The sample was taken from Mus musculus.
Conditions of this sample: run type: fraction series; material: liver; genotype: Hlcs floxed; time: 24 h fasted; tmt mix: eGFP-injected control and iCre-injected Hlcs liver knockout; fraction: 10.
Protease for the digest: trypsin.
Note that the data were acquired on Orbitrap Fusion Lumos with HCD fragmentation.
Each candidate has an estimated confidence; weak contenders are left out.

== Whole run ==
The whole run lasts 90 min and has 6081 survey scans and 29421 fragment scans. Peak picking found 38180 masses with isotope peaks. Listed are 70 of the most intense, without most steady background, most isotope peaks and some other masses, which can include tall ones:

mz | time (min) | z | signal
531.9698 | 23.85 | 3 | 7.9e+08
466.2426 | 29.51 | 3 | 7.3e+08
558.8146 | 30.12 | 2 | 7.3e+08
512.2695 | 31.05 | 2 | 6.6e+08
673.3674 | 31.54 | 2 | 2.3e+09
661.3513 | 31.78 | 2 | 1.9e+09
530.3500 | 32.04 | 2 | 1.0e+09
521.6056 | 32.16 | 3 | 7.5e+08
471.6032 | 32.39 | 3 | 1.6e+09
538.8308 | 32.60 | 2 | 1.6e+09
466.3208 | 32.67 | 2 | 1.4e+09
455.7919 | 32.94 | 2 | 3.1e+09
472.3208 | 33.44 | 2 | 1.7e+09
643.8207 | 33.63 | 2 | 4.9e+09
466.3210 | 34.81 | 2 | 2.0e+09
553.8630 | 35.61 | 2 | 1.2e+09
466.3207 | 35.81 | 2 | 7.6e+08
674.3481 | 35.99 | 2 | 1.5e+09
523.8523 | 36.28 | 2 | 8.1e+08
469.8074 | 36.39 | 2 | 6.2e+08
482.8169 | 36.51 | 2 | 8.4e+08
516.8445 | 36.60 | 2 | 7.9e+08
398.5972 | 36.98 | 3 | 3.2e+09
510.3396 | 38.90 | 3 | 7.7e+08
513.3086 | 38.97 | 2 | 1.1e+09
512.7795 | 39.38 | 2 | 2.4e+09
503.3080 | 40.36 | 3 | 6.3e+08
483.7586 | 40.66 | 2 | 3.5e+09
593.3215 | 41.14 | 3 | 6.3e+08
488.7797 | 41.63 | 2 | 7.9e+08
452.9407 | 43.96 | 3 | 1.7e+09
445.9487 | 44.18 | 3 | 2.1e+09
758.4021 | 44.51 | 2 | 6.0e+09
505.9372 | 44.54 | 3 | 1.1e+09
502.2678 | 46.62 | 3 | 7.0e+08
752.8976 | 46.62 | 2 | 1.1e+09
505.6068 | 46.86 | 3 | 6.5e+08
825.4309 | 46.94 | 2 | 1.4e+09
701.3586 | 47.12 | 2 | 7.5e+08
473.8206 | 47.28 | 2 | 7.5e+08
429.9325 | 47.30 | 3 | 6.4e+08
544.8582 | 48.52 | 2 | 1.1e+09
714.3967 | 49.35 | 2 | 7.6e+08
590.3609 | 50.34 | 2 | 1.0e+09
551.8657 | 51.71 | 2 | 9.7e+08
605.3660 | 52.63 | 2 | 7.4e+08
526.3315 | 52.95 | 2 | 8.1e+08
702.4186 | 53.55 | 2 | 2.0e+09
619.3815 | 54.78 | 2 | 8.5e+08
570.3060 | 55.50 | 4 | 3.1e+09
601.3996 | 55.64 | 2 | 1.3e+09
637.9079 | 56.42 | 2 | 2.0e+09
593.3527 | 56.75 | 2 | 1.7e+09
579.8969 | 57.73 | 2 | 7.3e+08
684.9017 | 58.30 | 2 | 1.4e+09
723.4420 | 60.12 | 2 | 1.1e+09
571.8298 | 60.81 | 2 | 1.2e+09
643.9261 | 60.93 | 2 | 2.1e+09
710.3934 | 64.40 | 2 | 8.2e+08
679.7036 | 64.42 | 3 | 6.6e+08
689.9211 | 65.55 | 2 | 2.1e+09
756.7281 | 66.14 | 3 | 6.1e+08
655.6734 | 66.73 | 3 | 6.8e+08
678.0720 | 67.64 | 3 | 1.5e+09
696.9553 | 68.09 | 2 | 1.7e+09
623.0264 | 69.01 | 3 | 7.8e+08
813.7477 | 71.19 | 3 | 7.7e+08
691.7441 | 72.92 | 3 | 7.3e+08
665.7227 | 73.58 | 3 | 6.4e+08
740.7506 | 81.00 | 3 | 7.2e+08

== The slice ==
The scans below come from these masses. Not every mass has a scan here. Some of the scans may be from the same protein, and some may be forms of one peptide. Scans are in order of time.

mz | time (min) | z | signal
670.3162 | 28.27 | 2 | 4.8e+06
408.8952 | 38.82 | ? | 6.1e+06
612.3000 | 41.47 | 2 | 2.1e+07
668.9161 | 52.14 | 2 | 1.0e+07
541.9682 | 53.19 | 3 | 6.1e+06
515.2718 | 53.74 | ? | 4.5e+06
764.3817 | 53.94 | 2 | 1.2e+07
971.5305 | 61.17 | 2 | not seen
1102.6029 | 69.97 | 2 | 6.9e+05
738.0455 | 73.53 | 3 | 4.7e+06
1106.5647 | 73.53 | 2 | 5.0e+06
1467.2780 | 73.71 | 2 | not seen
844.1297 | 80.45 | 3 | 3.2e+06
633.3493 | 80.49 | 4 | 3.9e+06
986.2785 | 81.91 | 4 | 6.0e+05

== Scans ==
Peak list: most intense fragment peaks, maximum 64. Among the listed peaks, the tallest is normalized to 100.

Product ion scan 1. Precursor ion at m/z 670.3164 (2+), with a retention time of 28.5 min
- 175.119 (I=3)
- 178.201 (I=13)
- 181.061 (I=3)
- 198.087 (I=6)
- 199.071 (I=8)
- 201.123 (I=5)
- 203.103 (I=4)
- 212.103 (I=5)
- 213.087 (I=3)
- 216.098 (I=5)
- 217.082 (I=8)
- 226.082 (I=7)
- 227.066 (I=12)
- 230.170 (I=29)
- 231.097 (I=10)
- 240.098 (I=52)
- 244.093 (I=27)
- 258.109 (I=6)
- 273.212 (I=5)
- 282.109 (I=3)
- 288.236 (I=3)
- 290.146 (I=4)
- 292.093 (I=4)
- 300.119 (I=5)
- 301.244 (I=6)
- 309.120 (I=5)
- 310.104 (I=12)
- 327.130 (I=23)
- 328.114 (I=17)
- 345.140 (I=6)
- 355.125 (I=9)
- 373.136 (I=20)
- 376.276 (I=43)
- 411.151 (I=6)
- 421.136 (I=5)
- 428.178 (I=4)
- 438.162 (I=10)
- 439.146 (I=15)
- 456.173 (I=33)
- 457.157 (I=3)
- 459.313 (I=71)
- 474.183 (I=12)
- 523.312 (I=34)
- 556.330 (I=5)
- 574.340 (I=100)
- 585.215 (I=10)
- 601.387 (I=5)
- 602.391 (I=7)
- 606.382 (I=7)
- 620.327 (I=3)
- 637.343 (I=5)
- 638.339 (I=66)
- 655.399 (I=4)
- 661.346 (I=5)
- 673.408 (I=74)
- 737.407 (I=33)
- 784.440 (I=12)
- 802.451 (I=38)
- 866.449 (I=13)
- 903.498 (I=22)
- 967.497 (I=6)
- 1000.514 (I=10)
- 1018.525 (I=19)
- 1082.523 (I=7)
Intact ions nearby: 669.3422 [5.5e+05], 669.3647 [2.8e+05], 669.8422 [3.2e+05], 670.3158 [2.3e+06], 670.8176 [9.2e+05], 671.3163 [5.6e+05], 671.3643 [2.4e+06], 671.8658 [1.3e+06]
Best match: (ac)-SQDTEVDM(ox)K(tmt)
Estimated probability: 99%
Alternatives: none
Protein: Amino acid transporter heavy chain SLC3A2 (Slc3a2, P10852)
Ions assigned: 230.17 is whole tag | 240.10 is b(2)-18 | 258.11 is b(2) | 345.14 is a(3) | 355.13 is b(3)-18 | 373.14 is b(3) | 376.28 is y(1) | 456.17 is b(4)-18 | 457.16 is b(4)-17 | 459.31 is y(2)-64 | 474.18 is b(4) | 523.31 is y(2) | 574.34 is y(3)-64 | 585.22 is b(5)-18 | 620.33 is y(3)-18 | 638.34 is y(3) | 673.41 is y(4)-64 | 737.41 is y(4) | 802.45 is y(5)-64 | 866.45 is y(5) | 903.50 is y(6)-64 | 967.50 is y(6) | 1018.53 is y(7)-64 | 1082.52 is y(7)

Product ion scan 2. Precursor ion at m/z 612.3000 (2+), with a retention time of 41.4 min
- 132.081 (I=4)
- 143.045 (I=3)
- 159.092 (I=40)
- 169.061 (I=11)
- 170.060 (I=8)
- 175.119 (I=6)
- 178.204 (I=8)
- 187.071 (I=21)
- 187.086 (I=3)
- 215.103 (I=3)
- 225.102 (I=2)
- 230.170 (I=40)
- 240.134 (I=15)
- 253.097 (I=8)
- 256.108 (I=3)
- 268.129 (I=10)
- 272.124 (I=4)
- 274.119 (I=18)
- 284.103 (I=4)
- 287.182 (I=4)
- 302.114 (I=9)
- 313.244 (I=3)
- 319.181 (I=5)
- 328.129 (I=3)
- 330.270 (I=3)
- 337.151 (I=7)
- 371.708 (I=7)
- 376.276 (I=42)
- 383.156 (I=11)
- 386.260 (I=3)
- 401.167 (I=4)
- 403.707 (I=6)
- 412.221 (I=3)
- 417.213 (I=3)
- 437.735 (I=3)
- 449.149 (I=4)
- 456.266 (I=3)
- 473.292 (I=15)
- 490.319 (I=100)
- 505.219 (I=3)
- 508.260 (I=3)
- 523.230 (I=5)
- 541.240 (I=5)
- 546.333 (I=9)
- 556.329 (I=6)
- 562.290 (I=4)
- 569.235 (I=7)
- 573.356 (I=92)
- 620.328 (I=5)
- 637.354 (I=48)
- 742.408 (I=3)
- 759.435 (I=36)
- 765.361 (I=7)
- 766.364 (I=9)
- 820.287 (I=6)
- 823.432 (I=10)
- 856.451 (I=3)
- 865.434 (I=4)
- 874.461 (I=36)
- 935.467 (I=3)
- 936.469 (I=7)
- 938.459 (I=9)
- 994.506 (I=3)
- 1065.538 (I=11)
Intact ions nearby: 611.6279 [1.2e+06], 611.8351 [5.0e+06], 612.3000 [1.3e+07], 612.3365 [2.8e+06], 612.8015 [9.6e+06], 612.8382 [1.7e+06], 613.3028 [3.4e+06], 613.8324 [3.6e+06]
Best match: EGVDWM(ox)NK(tmt)
Estimated probability: 99%
Alternatives: none
Protein: NADH dehydrogenase [ubiquinone] flavoprotein 1, mitochondrial (Ndufv1, Q91YT0)
Ions assigned: 159.09 is imm(W) | 169.06 is b(2)-18 | 187.07 is b(2) | 215.10 is int(VD) | 230.17 is whole tag | 268.13 is b(3)-18 | 272.12 is int(GVD) | 274.12 is int(DW-28) | 302.11 is int(DW) | 376.28 is y(1) | 383.16 is b(4)-18 | 401.17 is b(4) | 403.71 is y(4)-17^2 | 412.22 is y(4)^2 | 449.15 is int(DWM(ox)) | 473.29 is y(2)-17 | 490.32 is y(2) | 569.24 is b(5)-18 | 573.36 is y(3)-64 | 620.33 is y(3)-17 | 637.35 is y(3) | 759.44 is y(4)-64 | 823.43 is y(4) | 874.46 is y(5)-64 | 938.46 is y(5)

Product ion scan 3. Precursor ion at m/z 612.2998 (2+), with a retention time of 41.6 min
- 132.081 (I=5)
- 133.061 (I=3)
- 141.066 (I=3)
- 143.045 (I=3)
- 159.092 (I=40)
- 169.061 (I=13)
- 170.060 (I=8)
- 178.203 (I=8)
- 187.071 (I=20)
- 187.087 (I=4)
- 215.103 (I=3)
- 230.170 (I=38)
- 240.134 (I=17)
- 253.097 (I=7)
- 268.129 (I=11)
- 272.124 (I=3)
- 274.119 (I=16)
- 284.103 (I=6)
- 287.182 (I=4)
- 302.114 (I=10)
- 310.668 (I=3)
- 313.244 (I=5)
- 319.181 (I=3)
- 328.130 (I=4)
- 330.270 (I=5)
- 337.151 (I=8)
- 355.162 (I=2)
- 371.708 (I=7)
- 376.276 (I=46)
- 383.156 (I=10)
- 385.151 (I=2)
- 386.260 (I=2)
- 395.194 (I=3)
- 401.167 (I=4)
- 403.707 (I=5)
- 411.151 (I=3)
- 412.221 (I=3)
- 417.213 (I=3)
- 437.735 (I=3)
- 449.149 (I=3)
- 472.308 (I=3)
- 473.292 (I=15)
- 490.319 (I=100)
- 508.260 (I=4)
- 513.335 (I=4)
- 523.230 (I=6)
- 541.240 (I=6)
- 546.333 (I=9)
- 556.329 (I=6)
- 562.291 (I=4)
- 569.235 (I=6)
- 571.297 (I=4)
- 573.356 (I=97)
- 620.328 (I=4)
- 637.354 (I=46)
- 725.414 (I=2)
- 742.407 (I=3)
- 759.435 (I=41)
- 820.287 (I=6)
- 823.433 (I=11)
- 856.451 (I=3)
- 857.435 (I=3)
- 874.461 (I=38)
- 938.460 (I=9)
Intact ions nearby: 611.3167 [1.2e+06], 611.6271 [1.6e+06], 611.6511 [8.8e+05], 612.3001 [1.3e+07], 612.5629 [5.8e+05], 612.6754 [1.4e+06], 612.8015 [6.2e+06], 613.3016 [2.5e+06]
Same precursor as scan 2 and at about the same time. The peaks in common include scan 2's b(2), b(4), y(1), y(2), y(3), y(4), y(4)^2 and y(5).
Best match: EGVDWM(ox)NK(tmt)
Estimated probability: 99%
Alternatives: none
Protein: NADH dehydrogenase [ubiquinone] flavoprotein 1, mitochondrial (Ndufv1, Q91YT0)
Ions assigned: 159.09 is imm(W) | 169.06 is b(2)-18 | 187.07 is b(2) | 215.10 is int(VD) | 230.17 is whole tag | 268.13 is b(3)-18 | 272.12 is int(GVD) | 274.12 is int(DW-28) | 302.11 is int(DW) | 376.28 is y(1) | 383.16 is b(4)-18 | 401.17 is b(4) | 403.71 is y(4)-17^2 | 412.22 is y(4)^2 | 449.15 is int(DWM(ox)) | 472.31 is y(2)-18 | 473.29 is y(2)-17 | 490.32 is y(2) | 569.24 is b(5)-18 | 573.36 is y(3)-64 | 620.33 is y(3)-17 | 637.35 is y(3) | 759.44 is y(4)-64 | 823.43 is y(4) | 874.46 is y(5)-64 | 938.46 is y(5)

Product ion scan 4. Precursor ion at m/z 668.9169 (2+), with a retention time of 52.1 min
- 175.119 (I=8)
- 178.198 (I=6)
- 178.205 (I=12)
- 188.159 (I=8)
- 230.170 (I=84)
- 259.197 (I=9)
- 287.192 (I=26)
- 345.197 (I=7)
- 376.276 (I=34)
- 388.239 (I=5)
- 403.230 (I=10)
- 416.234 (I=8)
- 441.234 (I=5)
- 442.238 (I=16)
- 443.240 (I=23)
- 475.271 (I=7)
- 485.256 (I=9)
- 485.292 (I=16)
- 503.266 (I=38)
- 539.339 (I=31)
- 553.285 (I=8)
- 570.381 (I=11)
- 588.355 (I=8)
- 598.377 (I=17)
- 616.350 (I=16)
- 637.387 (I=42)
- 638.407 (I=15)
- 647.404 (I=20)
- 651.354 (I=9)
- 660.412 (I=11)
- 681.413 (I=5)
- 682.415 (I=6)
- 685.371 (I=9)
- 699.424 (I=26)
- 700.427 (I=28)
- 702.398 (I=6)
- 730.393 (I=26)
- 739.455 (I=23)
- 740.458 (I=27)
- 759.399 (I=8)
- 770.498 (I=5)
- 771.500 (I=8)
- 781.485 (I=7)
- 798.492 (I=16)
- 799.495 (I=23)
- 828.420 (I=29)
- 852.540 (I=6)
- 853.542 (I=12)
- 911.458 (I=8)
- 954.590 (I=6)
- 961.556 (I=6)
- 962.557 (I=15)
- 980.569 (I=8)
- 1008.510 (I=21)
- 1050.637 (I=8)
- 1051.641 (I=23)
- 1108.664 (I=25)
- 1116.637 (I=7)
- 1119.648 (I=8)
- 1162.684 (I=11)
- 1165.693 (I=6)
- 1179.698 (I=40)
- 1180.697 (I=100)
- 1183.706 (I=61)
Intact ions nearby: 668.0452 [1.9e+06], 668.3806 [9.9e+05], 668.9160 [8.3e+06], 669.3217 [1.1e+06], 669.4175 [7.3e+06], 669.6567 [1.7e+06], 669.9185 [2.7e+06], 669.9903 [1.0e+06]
Best match: (tmt)-GPTLTVYK(tmt)
Estimated probability: 99%
Alternatives: none
Protein: Cullin-1 (Cul1, Q9WTX6)
Ions assigned: 230.17 is whole tag | 259.20 is a(1) | 287.19 is b(1) | 376.28 is y(1) | 485.29 is b(3) | 539.34 is y(2) | 570.38 is a(4) | 598.38 is b(4) | 638.41 is y(3) | 681.41 is b(5)-18 | 699.42 is b(5) | 739.46 is y(4) | 770.50 is a(6) | 798.49 is b(6) | 852.54 is y(5) | 961.56 is b(7) | 1050.64 is y(7)

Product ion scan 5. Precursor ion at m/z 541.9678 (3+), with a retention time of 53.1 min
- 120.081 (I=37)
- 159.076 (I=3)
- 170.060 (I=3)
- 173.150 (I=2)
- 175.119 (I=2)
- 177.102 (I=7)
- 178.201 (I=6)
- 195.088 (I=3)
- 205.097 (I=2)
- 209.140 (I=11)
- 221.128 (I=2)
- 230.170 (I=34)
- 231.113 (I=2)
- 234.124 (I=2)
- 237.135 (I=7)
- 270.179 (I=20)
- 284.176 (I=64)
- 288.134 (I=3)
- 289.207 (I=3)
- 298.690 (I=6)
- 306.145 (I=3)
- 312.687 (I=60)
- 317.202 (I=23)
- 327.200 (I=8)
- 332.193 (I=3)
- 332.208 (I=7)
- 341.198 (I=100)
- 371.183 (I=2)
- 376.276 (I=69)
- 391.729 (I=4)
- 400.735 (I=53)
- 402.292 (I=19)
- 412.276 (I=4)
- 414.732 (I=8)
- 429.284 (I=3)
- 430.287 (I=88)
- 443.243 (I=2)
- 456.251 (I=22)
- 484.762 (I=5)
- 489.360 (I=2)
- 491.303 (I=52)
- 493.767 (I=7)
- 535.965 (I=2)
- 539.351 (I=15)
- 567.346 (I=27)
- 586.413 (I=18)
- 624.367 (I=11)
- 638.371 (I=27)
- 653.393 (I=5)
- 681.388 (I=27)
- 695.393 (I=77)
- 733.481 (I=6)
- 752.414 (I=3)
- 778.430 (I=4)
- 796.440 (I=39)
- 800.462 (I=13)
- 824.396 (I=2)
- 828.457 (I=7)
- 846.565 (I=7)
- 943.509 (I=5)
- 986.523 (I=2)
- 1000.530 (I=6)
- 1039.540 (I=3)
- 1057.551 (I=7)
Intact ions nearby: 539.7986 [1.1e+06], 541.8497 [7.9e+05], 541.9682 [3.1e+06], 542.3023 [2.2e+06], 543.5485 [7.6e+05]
Best match: (tmt)-SLHGGFTGFDK(tmt)
Estimated probability: 99%
Alternatives: none
Protein: Galactose mutarotase (Galm, Q8K157)
Ions assigned: 120.08 is imm(F) | 159.08 is int(TG) | 177.10 is int(GF-28) | 195.09 is int(HG) | 205.10 is int(GF) | 230.17 is whole tag | 284.18 is b(3)^2 | 288.13 is int(GFT-18) | 289.21 is a(1) | 306.15 is int(GFT) | 312.69 is b(4)^2 | 317.20 is b(1) | 332.19 is b(5)-18^2 | 341.20 is b(5)^2 | 376.28 is y(1) | 402.29 is a(2) | 412.28 is b(2)-18 | 414.73 is b(6)^2 | 430.29 is b(2) | 456.25 is b(7)-18^2 | 484.76 is b(8)-18^2 | 491.30 is y(2) | 493.77 is b(8)^2 | 535.97 is p-18^3 | 539.35 is a(3) | 567.35 is b(3) | 624.37 is b(4) | 638.37 is y(3) | 653.39 is a(5) | 681.39 is b(5) | 695.39 is y(4) | 778.43 is y(5)-18 | 796.44 is y(5) | 800.46 is a(6) | 828.46 is b(6) | 943.51 is y(6) | 986.52 is b(8) | 1000.53 is y(7) | 1039.54 is y(8)-18 | 1057.55 is y(8)

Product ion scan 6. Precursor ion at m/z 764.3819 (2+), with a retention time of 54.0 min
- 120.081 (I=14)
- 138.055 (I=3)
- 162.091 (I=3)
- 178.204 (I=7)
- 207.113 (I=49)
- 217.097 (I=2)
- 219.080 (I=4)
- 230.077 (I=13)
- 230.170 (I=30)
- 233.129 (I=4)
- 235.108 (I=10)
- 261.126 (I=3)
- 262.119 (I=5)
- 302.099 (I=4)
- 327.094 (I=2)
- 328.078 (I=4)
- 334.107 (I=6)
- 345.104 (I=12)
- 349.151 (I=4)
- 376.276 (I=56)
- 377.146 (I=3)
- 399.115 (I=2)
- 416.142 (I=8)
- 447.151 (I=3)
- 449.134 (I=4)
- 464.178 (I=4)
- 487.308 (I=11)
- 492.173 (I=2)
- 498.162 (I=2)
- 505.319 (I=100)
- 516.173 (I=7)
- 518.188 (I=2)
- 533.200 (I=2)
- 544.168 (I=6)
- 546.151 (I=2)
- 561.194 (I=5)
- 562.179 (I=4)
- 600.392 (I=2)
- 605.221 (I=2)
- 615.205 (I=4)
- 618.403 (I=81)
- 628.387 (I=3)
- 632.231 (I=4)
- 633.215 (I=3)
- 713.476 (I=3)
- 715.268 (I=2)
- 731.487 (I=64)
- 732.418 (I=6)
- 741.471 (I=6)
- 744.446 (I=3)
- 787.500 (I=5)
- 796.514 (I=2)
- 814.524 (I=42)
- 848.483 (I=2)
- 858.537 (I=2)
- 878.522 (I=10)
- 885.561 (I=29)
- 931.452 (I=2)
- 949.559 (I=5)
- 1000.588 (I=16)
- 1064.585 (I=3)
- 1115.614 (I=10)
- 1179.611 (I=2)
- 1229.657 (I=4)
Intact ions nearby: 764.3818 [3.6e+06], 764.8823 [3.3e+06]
Best match: SFNDDAM(ox)LIEK(tmt)
Estimated probability: 99%
Alternatives: none
Protein: Methylcrotonoyl-CoA carboxylase subunit alpha, mitochondrial (Mccc1, Q99MR8)
Ions assigned: 120.08 is imm(F) | 207.11 is a(2) | 217.10 is b(2)-18 | 219.08 is int(AM(ox)) | 230.08 is int(ND) | 230.17 is whole tag | 235.11 is b(2) | 261.13 is int(M(ox)L) | 262.12 is int(FN) | 302.10 is int(DDA) | 334.11 is int(DAM(ox)) | 345.10 is int(NDD) | 349.15 is b(3) | 376.28 is y(1) | 377.15 is int(FND) | 416.14 is int(NDDA) | 447.15 is b(4)-17 | 449.13 is int(DDAM(ox)) | 464.18 is b(4) | 487.31 is y(2)-18 | 492.17 is int(FNDD) | 505.32 is y(2) | 561.19 is b(5)-18 | 562.18 is b(5)-17 | 600.39 is y(3)-18 | 618.40 is y(3) | 632.23 is b(6)-18 | 633.22 is b(6)-17 | 713.48 is y(4)-18 | 731.49 is y(4) | 814.52 is y(5)-64 | 878.52 is y(5) | 885.56 is y(6)-64 | 949.56 is y(6) | 1000.59 is y(7)-64 | 1064.59 is y(7) | 1115.61 is y(8)-64 | 1179.61 is y(8) | 1229.66 is y(9)-64

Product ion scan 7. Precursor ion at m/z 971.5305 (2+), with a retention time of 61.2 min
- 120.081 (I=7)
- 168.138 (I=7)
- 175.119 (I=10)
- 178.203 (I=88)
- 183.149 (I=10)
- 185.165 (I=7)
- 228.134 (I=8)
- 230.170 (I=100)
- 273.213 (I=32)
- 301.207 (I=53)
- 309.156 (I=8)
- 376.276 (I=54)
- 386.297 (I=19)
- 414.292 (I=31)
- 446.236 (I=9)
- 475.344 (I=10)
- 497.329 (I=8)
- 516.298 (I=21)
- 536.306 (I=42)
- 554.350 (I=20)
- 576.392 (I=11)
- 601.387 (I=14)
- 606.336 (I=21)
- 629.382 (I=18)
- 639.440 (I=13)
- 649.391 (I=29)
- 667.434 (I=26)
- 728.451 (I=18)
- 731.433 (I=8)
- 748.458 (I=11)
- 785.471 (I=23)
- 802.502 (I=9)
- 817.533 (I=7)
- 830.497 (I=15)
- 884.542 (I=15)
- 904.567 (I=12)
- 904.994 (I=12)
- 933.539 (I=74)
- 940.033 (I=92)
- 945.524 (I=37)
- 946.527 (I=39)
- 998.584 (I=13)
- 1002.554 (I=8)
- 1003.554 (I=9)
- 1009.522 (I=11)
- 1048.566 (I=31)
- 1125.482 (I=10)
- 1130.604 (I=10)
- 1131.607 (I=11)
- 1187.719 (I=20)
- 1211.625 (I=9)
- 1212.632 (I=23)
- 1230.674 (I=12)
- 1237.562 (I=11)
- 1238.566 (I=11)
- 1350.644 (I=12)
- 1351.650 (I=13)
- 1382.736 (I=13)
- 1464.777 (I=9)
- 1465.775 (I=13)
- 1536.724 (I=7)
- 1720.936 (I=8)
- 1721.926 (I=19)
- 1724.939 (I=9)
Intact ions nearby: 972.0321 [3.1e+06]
Best match: (tmt)-ALM(ox)GLYN(deam)GQVLC(cam)K(tmt)
Estimated probability: 99%
Alternatives: none
Protein: Trifunctional enzyme subunit alpha, mitochondrial (Hadha, Q8BMS1)
Ions assigned: 230.17 is whole tag | 273.21 is a(1) | 301.21 is b(1) | 376.28 is y(1) | 386.30 is a(2) | 414.29 is b(2) | 497.33 is b(3)-64 | 536.31 is y(2) | 554.35 is b(4)-64 | 649.39 is y(3) | 667.43 is b(5)-64 | 731.43 is b(5) | 748.46 is y(4) | 830.50 is b(6)-64 | 933.54 is y(6) | 945.52 is b(7)-64 | 946.53 is b(7)-64+i | 1009.52 is b(7) | 1048.57 is y(7) | 1130.60 is b(9)-64 | 1131.61 is b(9)-64+i | 1211.63 is y(8) | 1464.78 is y(11)-64 | 1465.78 is y(11)-64+i

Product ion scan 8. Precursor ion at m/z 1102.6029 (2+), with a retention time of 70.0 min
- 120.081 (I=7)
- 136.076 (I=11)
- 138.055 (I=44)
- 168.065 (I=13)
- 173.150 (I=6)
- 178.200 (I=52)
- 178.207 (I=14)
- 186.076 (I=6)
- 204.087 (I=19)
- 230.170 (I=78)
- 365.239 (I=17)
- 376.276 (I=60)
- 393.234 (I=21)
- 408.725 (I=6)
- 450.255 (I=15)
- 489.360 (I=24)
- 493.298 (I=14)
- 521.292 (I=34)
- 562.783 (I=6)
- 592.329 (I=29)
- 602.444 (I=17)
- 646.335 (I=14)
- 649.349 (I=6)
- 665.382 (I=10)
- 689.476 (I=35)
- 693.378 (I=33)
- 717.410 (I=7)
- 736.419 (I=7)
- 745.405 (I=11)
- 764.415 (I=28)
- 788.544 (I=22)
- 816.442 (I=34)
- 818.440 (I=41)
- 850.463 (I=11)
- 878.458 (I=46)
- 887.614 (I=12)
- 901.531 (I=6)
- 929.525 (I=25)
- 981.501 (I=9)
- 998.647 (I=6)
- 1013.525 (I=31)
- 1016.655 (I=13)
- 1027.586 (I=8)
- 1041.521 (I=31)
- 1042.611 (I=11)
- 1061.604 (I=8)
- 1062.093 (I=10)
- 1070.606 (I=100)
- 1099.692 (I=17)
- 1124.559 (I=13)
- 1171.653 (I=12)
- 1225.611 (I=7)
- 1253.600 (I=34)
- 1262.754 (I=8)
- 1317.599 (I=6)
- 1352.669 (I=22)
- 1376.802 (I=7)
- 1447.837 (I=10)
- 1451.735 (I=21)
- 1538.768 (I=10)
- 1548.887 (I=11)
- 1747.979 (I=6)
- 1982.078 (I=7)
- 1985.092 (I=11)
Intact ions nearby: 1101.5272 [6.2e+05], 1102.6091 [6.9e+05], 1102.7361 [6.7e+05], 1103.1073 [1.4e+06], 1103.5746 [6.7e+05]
Best match: (tmt)-YGAATANYM(ox)EVVSLLK(tmt)
Estimated probability: 99%
Alternatives: none
Protein: Glycerol-3-phosphate dehydrogenase, mitochondrial (Gpd2, Q64521)
Ions assigned: 136.08 is imm(Y) | 230.17 is whole tag | 365.24 is a(1) | 376.28 is y(1) | 393.23 is b(1) | 450.26 is b(2) | 489.36 is y(2) | 493.30 is a(3) | 521.29 is b(3) | 592.33 is b(4) | 602.44 is y(3) | 665.38 is a(5) | 689.48 is y(4) | 693.38 is b(5) | 736.42 is a(6) | 764.42 is b(6) | 788.54 is y(5) | 850.46 is a(7) | 878.46 is b(7) | 887.61 is y(6) | 998.65 is y(7)-18 | 1013.53 is a(8) | 1016.66 is y(7) | 1041.52 is b(8) | 1070.61 is p-64^2 | 1099.69 is y(8)-64 | 1124.56 is b(9)-64 | 1253.60 is b(10)-64 | 1262.75 is y(9)-64 | 1317.60 is b(10) | 1352.67 is b(11)-64 | 1376.80 is y(10)-64 | 1447.84 is y(11)-64 | 1451.74 is b(12)-64 | 1538.77 is b(13)-64 | 1548.89 is y(12)-64 | 1747.98 is y(15)-64

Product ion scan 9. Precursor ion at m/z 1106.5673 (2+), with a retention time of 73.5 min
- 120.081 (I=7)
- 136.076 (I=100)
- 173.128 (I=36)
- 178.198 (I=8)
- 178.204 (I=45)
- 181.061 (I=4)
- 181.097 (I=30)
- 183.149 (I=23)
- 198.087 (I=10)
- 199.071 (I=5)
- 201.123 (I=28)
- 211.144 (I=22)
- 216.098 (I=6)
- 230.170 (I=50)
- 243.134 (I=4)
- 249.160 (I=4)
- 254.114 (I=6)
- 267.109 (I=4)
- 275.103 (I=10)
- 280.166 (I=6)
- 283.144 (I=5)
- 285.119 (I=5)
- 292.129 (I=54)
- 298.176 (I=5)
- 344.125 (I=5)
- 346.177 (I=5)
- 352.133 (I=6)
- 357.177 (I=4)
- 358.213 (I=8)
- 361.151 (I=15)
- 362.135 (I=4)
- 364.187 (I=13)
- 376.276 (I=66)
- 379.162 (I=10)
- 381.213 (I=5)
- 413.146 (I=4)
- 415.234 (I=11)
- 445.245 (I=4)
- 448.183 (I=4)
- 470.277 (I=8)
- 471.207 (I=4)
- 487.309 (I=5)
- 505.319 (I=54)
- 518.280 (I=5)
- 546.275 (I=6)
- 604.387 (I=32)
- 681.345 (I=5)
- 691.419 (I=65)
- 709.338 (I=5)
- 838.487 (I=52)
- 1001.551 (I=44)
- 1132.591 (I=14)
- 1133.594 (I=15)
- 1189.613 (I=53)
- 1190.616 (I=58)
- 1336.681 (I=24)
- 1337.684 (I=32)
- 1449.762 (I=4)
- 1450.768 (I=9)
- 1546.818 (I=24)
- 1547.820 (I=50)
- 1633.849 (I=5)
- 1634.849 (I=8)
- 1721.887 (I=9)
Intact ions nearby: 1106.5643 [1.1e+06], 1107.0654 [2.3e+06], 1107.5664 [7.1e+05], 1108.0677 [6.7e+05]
Best match: SIYQSSPLFGMYFSVEK(tmt)
Estimated probability: 99%
Alternatives: none
Protein: Mitochondrial amidoxime reducing component 2 (Mtarc2, Q922Q1)
Ions assigned: 120.08 is imm(F) | 136.08 is imm(Y) | 173.13 is a(2) | 183.15 is int(PL-28) | 198.09 is int(QS-18) | 201.12 is b(2) | 211.14 is int(PL) | 216.10 is int(QS) | 230.17 is whole tag | 280.17 is int(SPL-18) | 292.13 is int(YQ) | 298.18 is int(SPL) | 346.18 is b(3)-18 | 352.13 is int(GMY) | 358.21 is int(PLF) | 361.15 is int(YQS-18) | 364.19 is b(3) | 376.28 is y(1) | 379.16 is int(YQS) | 415.23 is int(PLFG) | 445.25 is int(SPLF) | 487.31 is y(2)-18 | 505.32 is y(2) | 546.28 is int(PLFGM) | 604.39 is y(3) | 691.42 is y(4) | 709.34 is int(PLFGMY) | 838.49 is y(5) | 1001.55 is y(6) | 1132.59 is y(7) | 1133.59 is y(7)+i | 1189.61 is y(8) | 1190.62 is y(8)+i | 1336.68 is y(9) | 1337.68 is y(9)+i | 1449.76 is y(10) | 1546.82 is y(11) | 1633.85 is y(12) | 1634.85 is y(12)+i

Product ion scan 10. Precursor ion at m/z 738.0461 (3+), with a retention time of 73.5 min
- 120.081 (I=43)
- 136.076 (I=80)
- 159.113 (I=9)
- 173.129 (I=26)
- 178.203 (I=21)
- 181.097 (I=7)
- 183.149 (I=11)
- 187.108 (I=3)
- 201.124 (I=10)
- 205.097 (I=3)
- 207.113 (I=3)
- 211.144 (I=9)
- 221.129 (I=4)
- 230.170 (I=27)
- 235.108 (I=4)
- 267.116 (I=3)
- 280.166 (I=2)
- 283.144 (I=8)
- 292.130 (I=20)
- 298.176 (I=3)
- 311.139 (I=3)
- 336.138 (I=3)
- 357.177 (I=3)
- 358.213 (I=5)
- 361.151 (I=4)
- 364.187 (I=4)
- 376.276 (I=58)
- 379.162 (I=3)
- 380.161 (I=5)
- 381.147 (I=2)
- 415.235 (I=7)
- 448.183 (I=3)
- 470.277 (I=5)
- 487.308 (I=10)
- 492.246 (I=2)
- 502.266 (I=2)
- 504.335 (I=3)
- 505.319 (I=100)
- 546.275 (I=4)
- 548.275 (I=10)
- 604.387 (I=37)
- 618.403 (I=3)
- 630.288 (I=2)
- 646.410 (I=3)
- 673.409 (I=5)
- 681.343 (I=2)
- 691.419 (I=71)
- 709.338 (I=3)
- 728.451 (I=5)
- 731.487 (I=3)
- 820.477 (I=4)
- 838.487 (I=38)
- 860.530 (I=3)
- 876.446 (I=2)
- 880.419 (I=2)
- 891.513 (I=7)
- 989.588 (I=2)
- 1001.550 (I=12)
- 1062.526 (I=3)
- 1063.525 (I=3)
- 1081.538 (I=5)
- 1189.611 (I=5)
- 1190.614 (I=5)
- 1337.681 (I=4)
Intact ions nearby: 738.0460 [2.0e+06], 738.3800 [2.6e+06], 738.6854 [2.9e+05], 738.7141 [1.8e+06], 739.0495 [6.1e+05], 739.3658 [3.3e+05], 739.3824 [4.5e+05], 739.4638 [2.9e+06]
The same neutral mass as scan 9, at another charge and at about the same time. Shared peaks include scan 9's b(3), y(1), y(2), y(3), y(4), y(5), y(6) and y(8).
Best match: SIYQSSPLFGMYFSVEK(tmt)
Estimated probability: 99%
Alternatives: none
Protein: Mitochondrial amidoxime reducing component 2 (Mtarc2, Q922Q1)
Ions assigned: 120.08 is imm(F) | 136.08 is imm(Y) | 159.11 is int(SV-28) | 173.13 is a(2) | 183.15 is int(PL-28) | 187.11 is int(SV) | 201.12 is b(2) | 205.10 is int(FG) | 207.11 is int(FS-28) | 211.14 is int(PL) | 230.17 is whole tag | 235.11 is int(FS) | 280.17 is int(SPL-18) | 283.14 is int(YF-28) | 292.13 is int(YQ) | 298.18 is int(SPL) | 311.14 is int(YF) | 336.14 is int(FGM) | 358.21 is int(PLF) | 361.15 is int(YQS-18) | 364.19 is b(3) | 376.28 is y(1) | 379.16 is int(YQS) | 415.24 is int(PLFG) | 487.31 is y(2)-18 | 492.25 is b(4) | 505.32 is y(2) | 546.28 is int(PLFGM) | 604.39 is y(3) | 673.41 is y(4)-18 | 691.42 is y(4) | 709.34 is int(PLFGMY) | 820.48 is y(5)-18 | 838.49 is y(5) | 876.45 is b(8) | 1001.55 is y(6) | 1062.53 is b(10)-18 | 1063.53 is b(10)-18+i | 1189.61 is y(8) | 1190.61 is y(8)+i

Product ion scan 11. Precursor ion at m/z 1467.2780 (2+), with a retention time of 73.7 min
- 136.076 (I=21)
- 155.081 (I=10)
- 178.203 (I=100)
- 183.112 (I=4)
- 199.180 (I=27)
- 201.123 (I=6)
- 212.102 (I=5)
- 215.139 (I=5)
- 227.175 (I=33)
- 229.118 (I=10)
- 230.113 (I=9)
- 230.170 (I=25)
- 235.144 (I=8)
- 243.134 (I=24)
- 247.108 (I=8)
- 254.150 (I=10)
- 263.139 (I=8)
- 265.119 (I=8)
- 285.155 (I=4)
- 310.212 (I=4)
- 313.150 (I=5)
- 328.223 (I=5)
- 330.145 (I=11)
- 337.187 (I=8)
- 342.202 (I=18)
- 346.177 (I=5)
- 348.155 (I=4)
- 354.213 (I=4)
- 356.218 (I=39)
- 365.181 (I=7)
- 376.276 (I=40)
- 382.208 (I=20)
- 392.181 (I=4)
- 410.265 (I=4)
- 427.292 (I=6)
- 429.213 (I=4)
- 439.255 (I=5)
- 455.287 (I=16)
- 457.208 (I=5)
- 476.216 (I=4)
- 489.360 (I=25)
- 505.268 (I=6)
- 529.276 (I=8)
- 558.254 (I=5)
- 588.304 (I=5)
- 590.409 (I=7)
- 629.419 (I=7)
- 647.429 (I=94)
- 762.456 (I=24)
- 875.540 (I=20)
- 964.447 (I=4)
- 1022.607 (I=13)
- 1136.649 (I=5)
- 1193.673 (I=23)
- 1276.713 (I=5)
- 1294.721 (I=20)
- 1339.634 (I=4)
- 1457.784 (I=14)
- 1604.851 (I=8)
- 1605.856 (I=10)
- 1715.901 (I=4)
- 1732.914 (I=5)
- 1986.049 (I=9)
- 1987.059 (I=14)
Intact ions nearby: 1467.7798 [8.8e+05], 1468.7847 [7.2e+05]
Best match: ILEVYTTQPGVQFYTGNFLDGTLK(tmt)
Estimated probability: 99%
Alternatives: none
Protein: Galactose mutarotase (Galm, Q8K157)
Ions assigned: 136.08 is imm(Y) | 155.08 is int(PG) | 199.18 is a(2) | 201.12 is int(EV-28) | 212.10 is int(TQ-18) | 215.14 is int(TL) | 227.18 is b(2) | 229.12 is int(EV) | 230.11 is int(TQ) | 230.17 is whole tag | 235.14 is int(VY-28) | 243.13 is int(LE) | 247.11 is int(YT-18) | 254.15 is int(PGV) | 263.14 is int(VY) | 265.12 is int(YT) | 285.16 is int(GVQ) | 328.22 is a(3) | 342.20 is int(LEV) | 356.22 is b(3) | 376.28 is y(1) | 382.21 is int(QPGV) | 392.18 is int(EVY) | 427.29 is a(4) | 455.29 is b(4) | 489.36 is y(2) | 505.27 is int(LEVY) | 529.28 is int(PGVQF) | 590.41 is y(3) | 629.42 is y(4)-18 | 647.43 is y(4) | 762.46 is y(5) | 875.54 is y(6) | 1022.61 is y(7) | 1136.65 is y(8) | 1193.67 is y(9) | 1276.71 is y(10)-18 | 1294.72 is y(10) | 1457.78 is y(11) | 1604.85 is y(12) | 1605.86 is y(12)+i | 1732.91 is y(13) | 1986.05 is y(16) | 1987.06 is y(16)+i

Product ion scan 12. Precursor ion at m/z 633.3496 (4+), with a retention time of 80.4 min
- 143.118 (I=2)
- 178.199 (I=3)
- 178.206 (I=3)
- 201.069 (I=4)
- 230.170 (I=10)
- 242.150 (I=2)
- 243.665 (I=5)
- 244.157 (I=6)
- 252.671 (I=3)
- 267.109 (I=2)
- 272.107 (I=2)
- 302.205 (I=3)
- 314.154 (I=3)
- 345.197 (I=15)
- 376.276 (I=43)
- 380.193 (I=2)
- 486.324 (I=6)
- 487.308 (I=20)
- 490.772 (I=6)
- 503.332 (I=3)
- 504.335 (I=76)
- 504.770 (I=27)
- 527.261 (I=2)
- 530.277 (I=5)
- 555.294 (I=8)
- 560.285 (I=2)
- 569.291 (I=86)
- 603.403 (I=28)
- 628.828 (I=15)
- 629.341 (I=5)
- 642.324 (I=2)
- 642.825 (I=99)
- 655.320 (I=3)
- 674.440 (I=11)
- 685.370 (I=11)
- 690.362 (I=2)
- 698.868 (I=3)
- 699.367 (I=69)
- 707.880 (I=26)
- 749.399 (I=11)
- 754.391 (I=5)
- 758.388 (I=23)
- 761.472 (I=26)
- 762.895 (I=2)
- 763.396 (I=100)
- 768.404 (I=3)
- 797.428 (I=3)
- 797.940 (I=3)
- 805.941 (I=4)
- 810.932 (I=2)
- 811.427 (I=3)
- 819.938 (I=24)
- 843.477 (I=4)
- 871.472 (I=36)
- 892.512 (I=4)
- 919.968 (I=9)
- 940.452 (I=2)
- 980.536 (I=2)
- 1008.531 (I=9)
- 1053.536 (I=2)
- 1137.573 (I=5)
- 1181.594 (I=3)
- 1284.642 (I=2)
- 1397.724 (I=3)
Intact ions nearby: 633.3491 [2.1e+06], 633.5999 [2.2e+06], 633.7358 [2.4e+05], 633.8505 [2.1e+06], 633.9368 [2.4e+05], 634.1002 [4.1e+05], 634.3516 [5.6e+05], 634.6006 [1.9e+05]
Best match: (tmt)-N(deam)GQVELHEFLQLMSAVQK(tmt)
Estimated probability: 99%
Alternatives: none
Protein: Glycerol-3-phosphate dehydrogenase, mitochondrial (Gpd2, Q64521)
Ions assigned: 230.17 is whole tag | 242.15 is int(LQ) | 244.16 is y(2)-17^2 | 252.67 is y(2)^2 | 267.11 is int(HE) | 302.21 is y(3)^2 | 345.20 is b(1) | 376.28 is y(1) | 380.19 is int(ELH) | 486.32 is y(2)-18 | 487.31 is y(2)-17 | 504.34 is y(2) | 504.77 is b(7)^2 | 527.26 is int(LHEF) | 530.28 is b(3) | 560.29 is b(8)-18^2 | 569.29 is b(8)^2 | 603.40 is y(3) | 629.34 is b(4) | 642.83 is b(9)^2 | 674.44 is y(4) | 690.36 is b(10)-18^2 | 699.37 is b(10)^2 | 754.39 is b(11)-18^2 | 758.39 is b(5) | 761.47 is y(5) | 763.40 is b(11)^2 | 810.93 is b(12)-18^2 | 811.43 is b(12)-17^2 | 819.94 is b(12)^2 | 843.48 is a(6) | 871.47 is b(6) | 892.51 is y(6) | 919.97 is b(14)-18^2 | 980.54 is a(7) | 1008.53 is b(7) | 1137.57 is b(8) | 1284.64 is b(9) | 1397.72 is b(10)

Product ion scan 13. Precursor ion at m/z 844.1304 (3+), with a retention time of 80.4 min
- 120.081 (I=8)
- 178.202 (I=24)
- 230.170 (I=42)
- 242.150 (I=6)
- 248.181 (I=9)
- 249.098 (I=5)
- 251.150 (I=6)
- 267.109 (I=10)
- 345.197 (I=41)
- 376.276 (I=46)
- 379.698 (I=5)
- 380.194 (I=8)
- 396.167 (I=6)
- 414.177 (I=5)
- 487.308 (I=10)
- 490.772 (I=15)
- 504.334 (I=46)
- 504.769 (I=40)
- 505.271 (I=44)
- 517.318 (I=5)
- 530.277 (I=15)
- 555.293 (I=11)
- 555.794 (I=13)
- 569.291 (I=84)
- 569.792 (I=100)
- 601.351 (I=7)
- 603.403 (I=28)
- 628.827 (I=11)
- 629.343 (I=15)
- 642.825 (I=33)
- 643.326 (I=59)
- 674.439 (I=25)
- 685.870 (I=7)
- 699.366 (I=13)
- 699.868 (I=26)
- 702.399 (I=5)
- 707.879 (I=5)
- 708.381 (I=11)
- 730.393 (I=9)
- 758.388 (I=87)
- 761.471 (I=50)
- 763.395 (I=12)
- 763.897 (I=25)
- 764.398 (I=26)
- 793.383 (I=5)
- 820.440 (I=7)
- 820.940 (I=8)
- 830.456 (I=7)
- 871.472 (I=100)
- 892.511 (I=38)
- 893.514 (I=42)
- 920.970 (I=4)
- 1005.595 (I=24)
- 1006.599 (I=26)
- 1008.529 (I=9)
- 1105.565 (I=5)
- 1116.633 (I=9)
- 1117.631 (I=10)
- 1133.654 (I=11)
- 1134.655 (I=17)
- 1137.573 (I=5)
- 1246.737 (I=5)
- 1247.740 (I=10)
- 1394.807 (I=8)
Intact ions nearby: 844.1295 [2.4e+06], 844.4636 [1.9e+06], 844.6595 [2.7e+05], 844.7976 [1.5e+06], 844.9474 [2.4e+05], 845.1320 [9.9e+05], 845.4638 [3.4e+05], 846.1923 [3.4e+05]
The same neutral mass as scan 12, at another charge and at about the same time. The peaks in common include that scan's b(10)^2, b(11)^2, y(1), y(2), y(3), y(4), y(5) and y(6).
Best match: (tmt)-N(deam)GQVELHEFLQLMSAVQK(tmt)
Estimated probability: 99%
Alternatives: none
Protein: Glycerol-3-phosphate dehydrogenase, mitochondrial (Gpd2, Q64521)
Ions assigned: 120.08 is imm(F) | 230.17 is whole tag | 242.15 is int(LQ) | 249.10 is int(HE-18) | 251.15 is int(LH) | 267.11 is int(HE) | 345.20 is b(1) | 376.28 is y(1) | 380.19 is int(ELH) | 396.17 is int(HEF-18) | 414.18 is int(HEF) | 487.31 is y(2)-17 | 504.33 is y(2) | 504.77 is b(7)^2 | 505.27 is b(7)^2+i | 530.28 is b(3) | 569.29 is b(8)^2 | 569.79 is b(8)^2+i | 601.35 is a(4) | 603.40 is y(3) | 629.34 is b(4) | 642.83 is b(9)^2 | 674.44 is y(4) | 699.37 is b(10)^2 | 730.39 is a(5) | 758.39 is b(5) | 761.47 is y(5) | 763.40 is b(11)^2 | 830.46 is y(12)^2 | 871.47 is b(6) | 892.51 is y(6) | 893.51 is y(6)+i | 1005.60 is y(7) | 1006.60 is y(7)+i | 1008.53 is b(7) | 1116.63 is y(8)-17 | 1117.63 is y(8)-17+i | 1133.65 is y(8) | 1137.57 is b(8) | 1246.74 is y(9)

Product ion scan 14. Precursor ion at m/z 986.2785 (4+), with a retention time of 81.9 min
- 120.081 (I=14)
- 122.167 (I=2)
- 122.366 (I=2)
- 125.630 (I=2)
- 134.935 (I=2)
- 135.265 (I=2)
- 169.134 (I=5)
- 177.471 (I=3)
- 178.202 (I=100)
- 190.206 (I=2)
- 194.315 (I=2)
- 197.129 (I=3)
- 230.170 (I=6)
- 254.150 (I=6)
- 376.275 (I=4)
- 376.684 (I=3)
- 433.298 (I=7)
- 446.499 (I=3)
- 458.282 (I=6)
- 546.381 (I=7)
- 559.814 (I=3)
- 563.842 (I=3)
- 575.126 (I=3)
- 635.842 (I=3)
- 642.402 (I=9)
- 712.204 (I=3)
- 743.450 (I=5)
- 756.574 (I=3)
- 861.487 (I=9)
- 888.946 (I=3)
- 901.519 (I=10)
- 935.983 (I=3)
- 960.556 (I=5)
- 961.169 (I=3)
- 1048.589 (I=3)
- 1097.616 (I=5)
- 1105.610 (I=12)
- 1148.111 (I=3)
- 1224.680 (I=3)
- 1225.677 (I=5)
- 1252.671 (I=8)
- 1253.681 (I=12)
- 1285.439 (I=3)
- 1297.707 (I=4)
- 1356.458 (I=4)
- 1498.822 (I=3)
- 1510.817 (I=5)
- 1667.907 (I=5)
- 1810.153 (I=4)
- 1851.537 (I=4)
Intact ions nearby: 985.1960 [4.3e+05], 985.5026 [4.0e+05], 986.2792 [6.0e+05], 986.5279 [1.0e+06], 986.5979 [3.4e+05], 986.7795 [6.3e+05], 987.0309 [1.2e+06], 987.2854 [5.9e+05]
Best match: (tmt)-LDALTTGFGFPVGAATLADEVGVDVAQHVAEDLGK(tmt)
Estimated probability: 90%
Alternatives: none
Protein: Trifunctional enzyme subunit alpha, mitochondrial (Hadha, Q8BMS1)
Ions assigned: 120.08 is imm(F) | 230.17 is whole tag | 254.15 is int(PVG) | 376.28 is y(1) | 433.30 is y(2) | 458.28 is b(2) | 546.38 is y(3) | 642.40 is b(4) | 743.45 is b(5) | 861.49 is y(6) | 901.52 is b(7) | 960.56 is y(7) | 1048.59 is b(8) | 1097.62 is y(8) | 1105.61 is b(9) | 1148.11 is y(20)^2 | 1224.68 is a(10) | 1225.68 is y(9) | 1252.67 is b(10) | 1510.82 is y(12)

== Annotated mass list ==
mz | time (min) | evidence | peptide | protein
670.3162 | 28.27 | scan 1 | (ac)-SQDTEVDM(ox)K(tmt) | Slc3a2
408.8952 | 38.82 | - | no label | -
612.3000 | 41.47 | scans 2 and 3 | EGVDWM(ox)NK(tmt) | Ndufv1
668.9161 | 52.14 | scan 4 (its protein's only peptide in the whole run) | (tmt)-GPTLTVYK(tmt) | Cul1 (rests on one peptide)
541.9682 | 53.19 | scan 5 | (tmt)-SLHGGFTGFDK(tmt) | Galm
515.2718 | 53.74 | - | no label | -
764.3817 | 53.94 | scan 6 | SFNDDAM(ox)LIEK(tmt) | Mccc1
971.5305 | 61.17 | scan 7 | (tmt)-ALM(ox)GLYN(deam)GQVLC(cam)K(tmt) | Hadha
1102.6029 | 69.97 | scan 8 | (tmt)-YGAATANYM(ox)EVVSLLK(tmt) | Gpd2
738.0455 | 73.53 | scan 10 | SIYQSSPLFGMYFSVEK(tmt) | Mtarc2
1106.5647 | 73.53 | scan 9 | SIYQSSPLFGMYFSVEK(tmt) | Mtarc2
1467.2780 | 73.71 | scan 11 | ILEVYTTQPGVQFYTGNFLDGTLK(tmt) | Galm
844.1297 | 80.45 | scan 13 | (tmt)-N(deam)GQVELHEFLQLMSAVQK(tmt) | Gpd2
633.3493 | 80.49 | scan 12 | (tmt)-N(deam)GQVELHEFLQLMSAVQK(tmt) | Gpd2
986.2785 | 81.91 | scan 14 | (tmt)-LDALTTGFGFPVGAATLADEVGVDVAQHVAEDLGK(tmt) | Hadha

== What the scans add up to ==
- Scans 5 and 11: 2 peptides of Galactose mutarotase (Galm, Q8K157). These scans cover residues 105-115 and 268-291 of its 342 residues.
- Scans 7 and 14: 2 peptides of Trifunctional enzyme subunit alpha, mitochondrial (Hadha, Q8BMS1). These scans cover residues 338-350 and 571-605 of its 763 residues.
- Scans 8, 12 and 13: 2 peptides of Glycerol-3-phosphate dehydrogenase, mitochondrial (Gpd2, Q64521). These scans cover residues 239-254 and 676-693 of its 727 residues.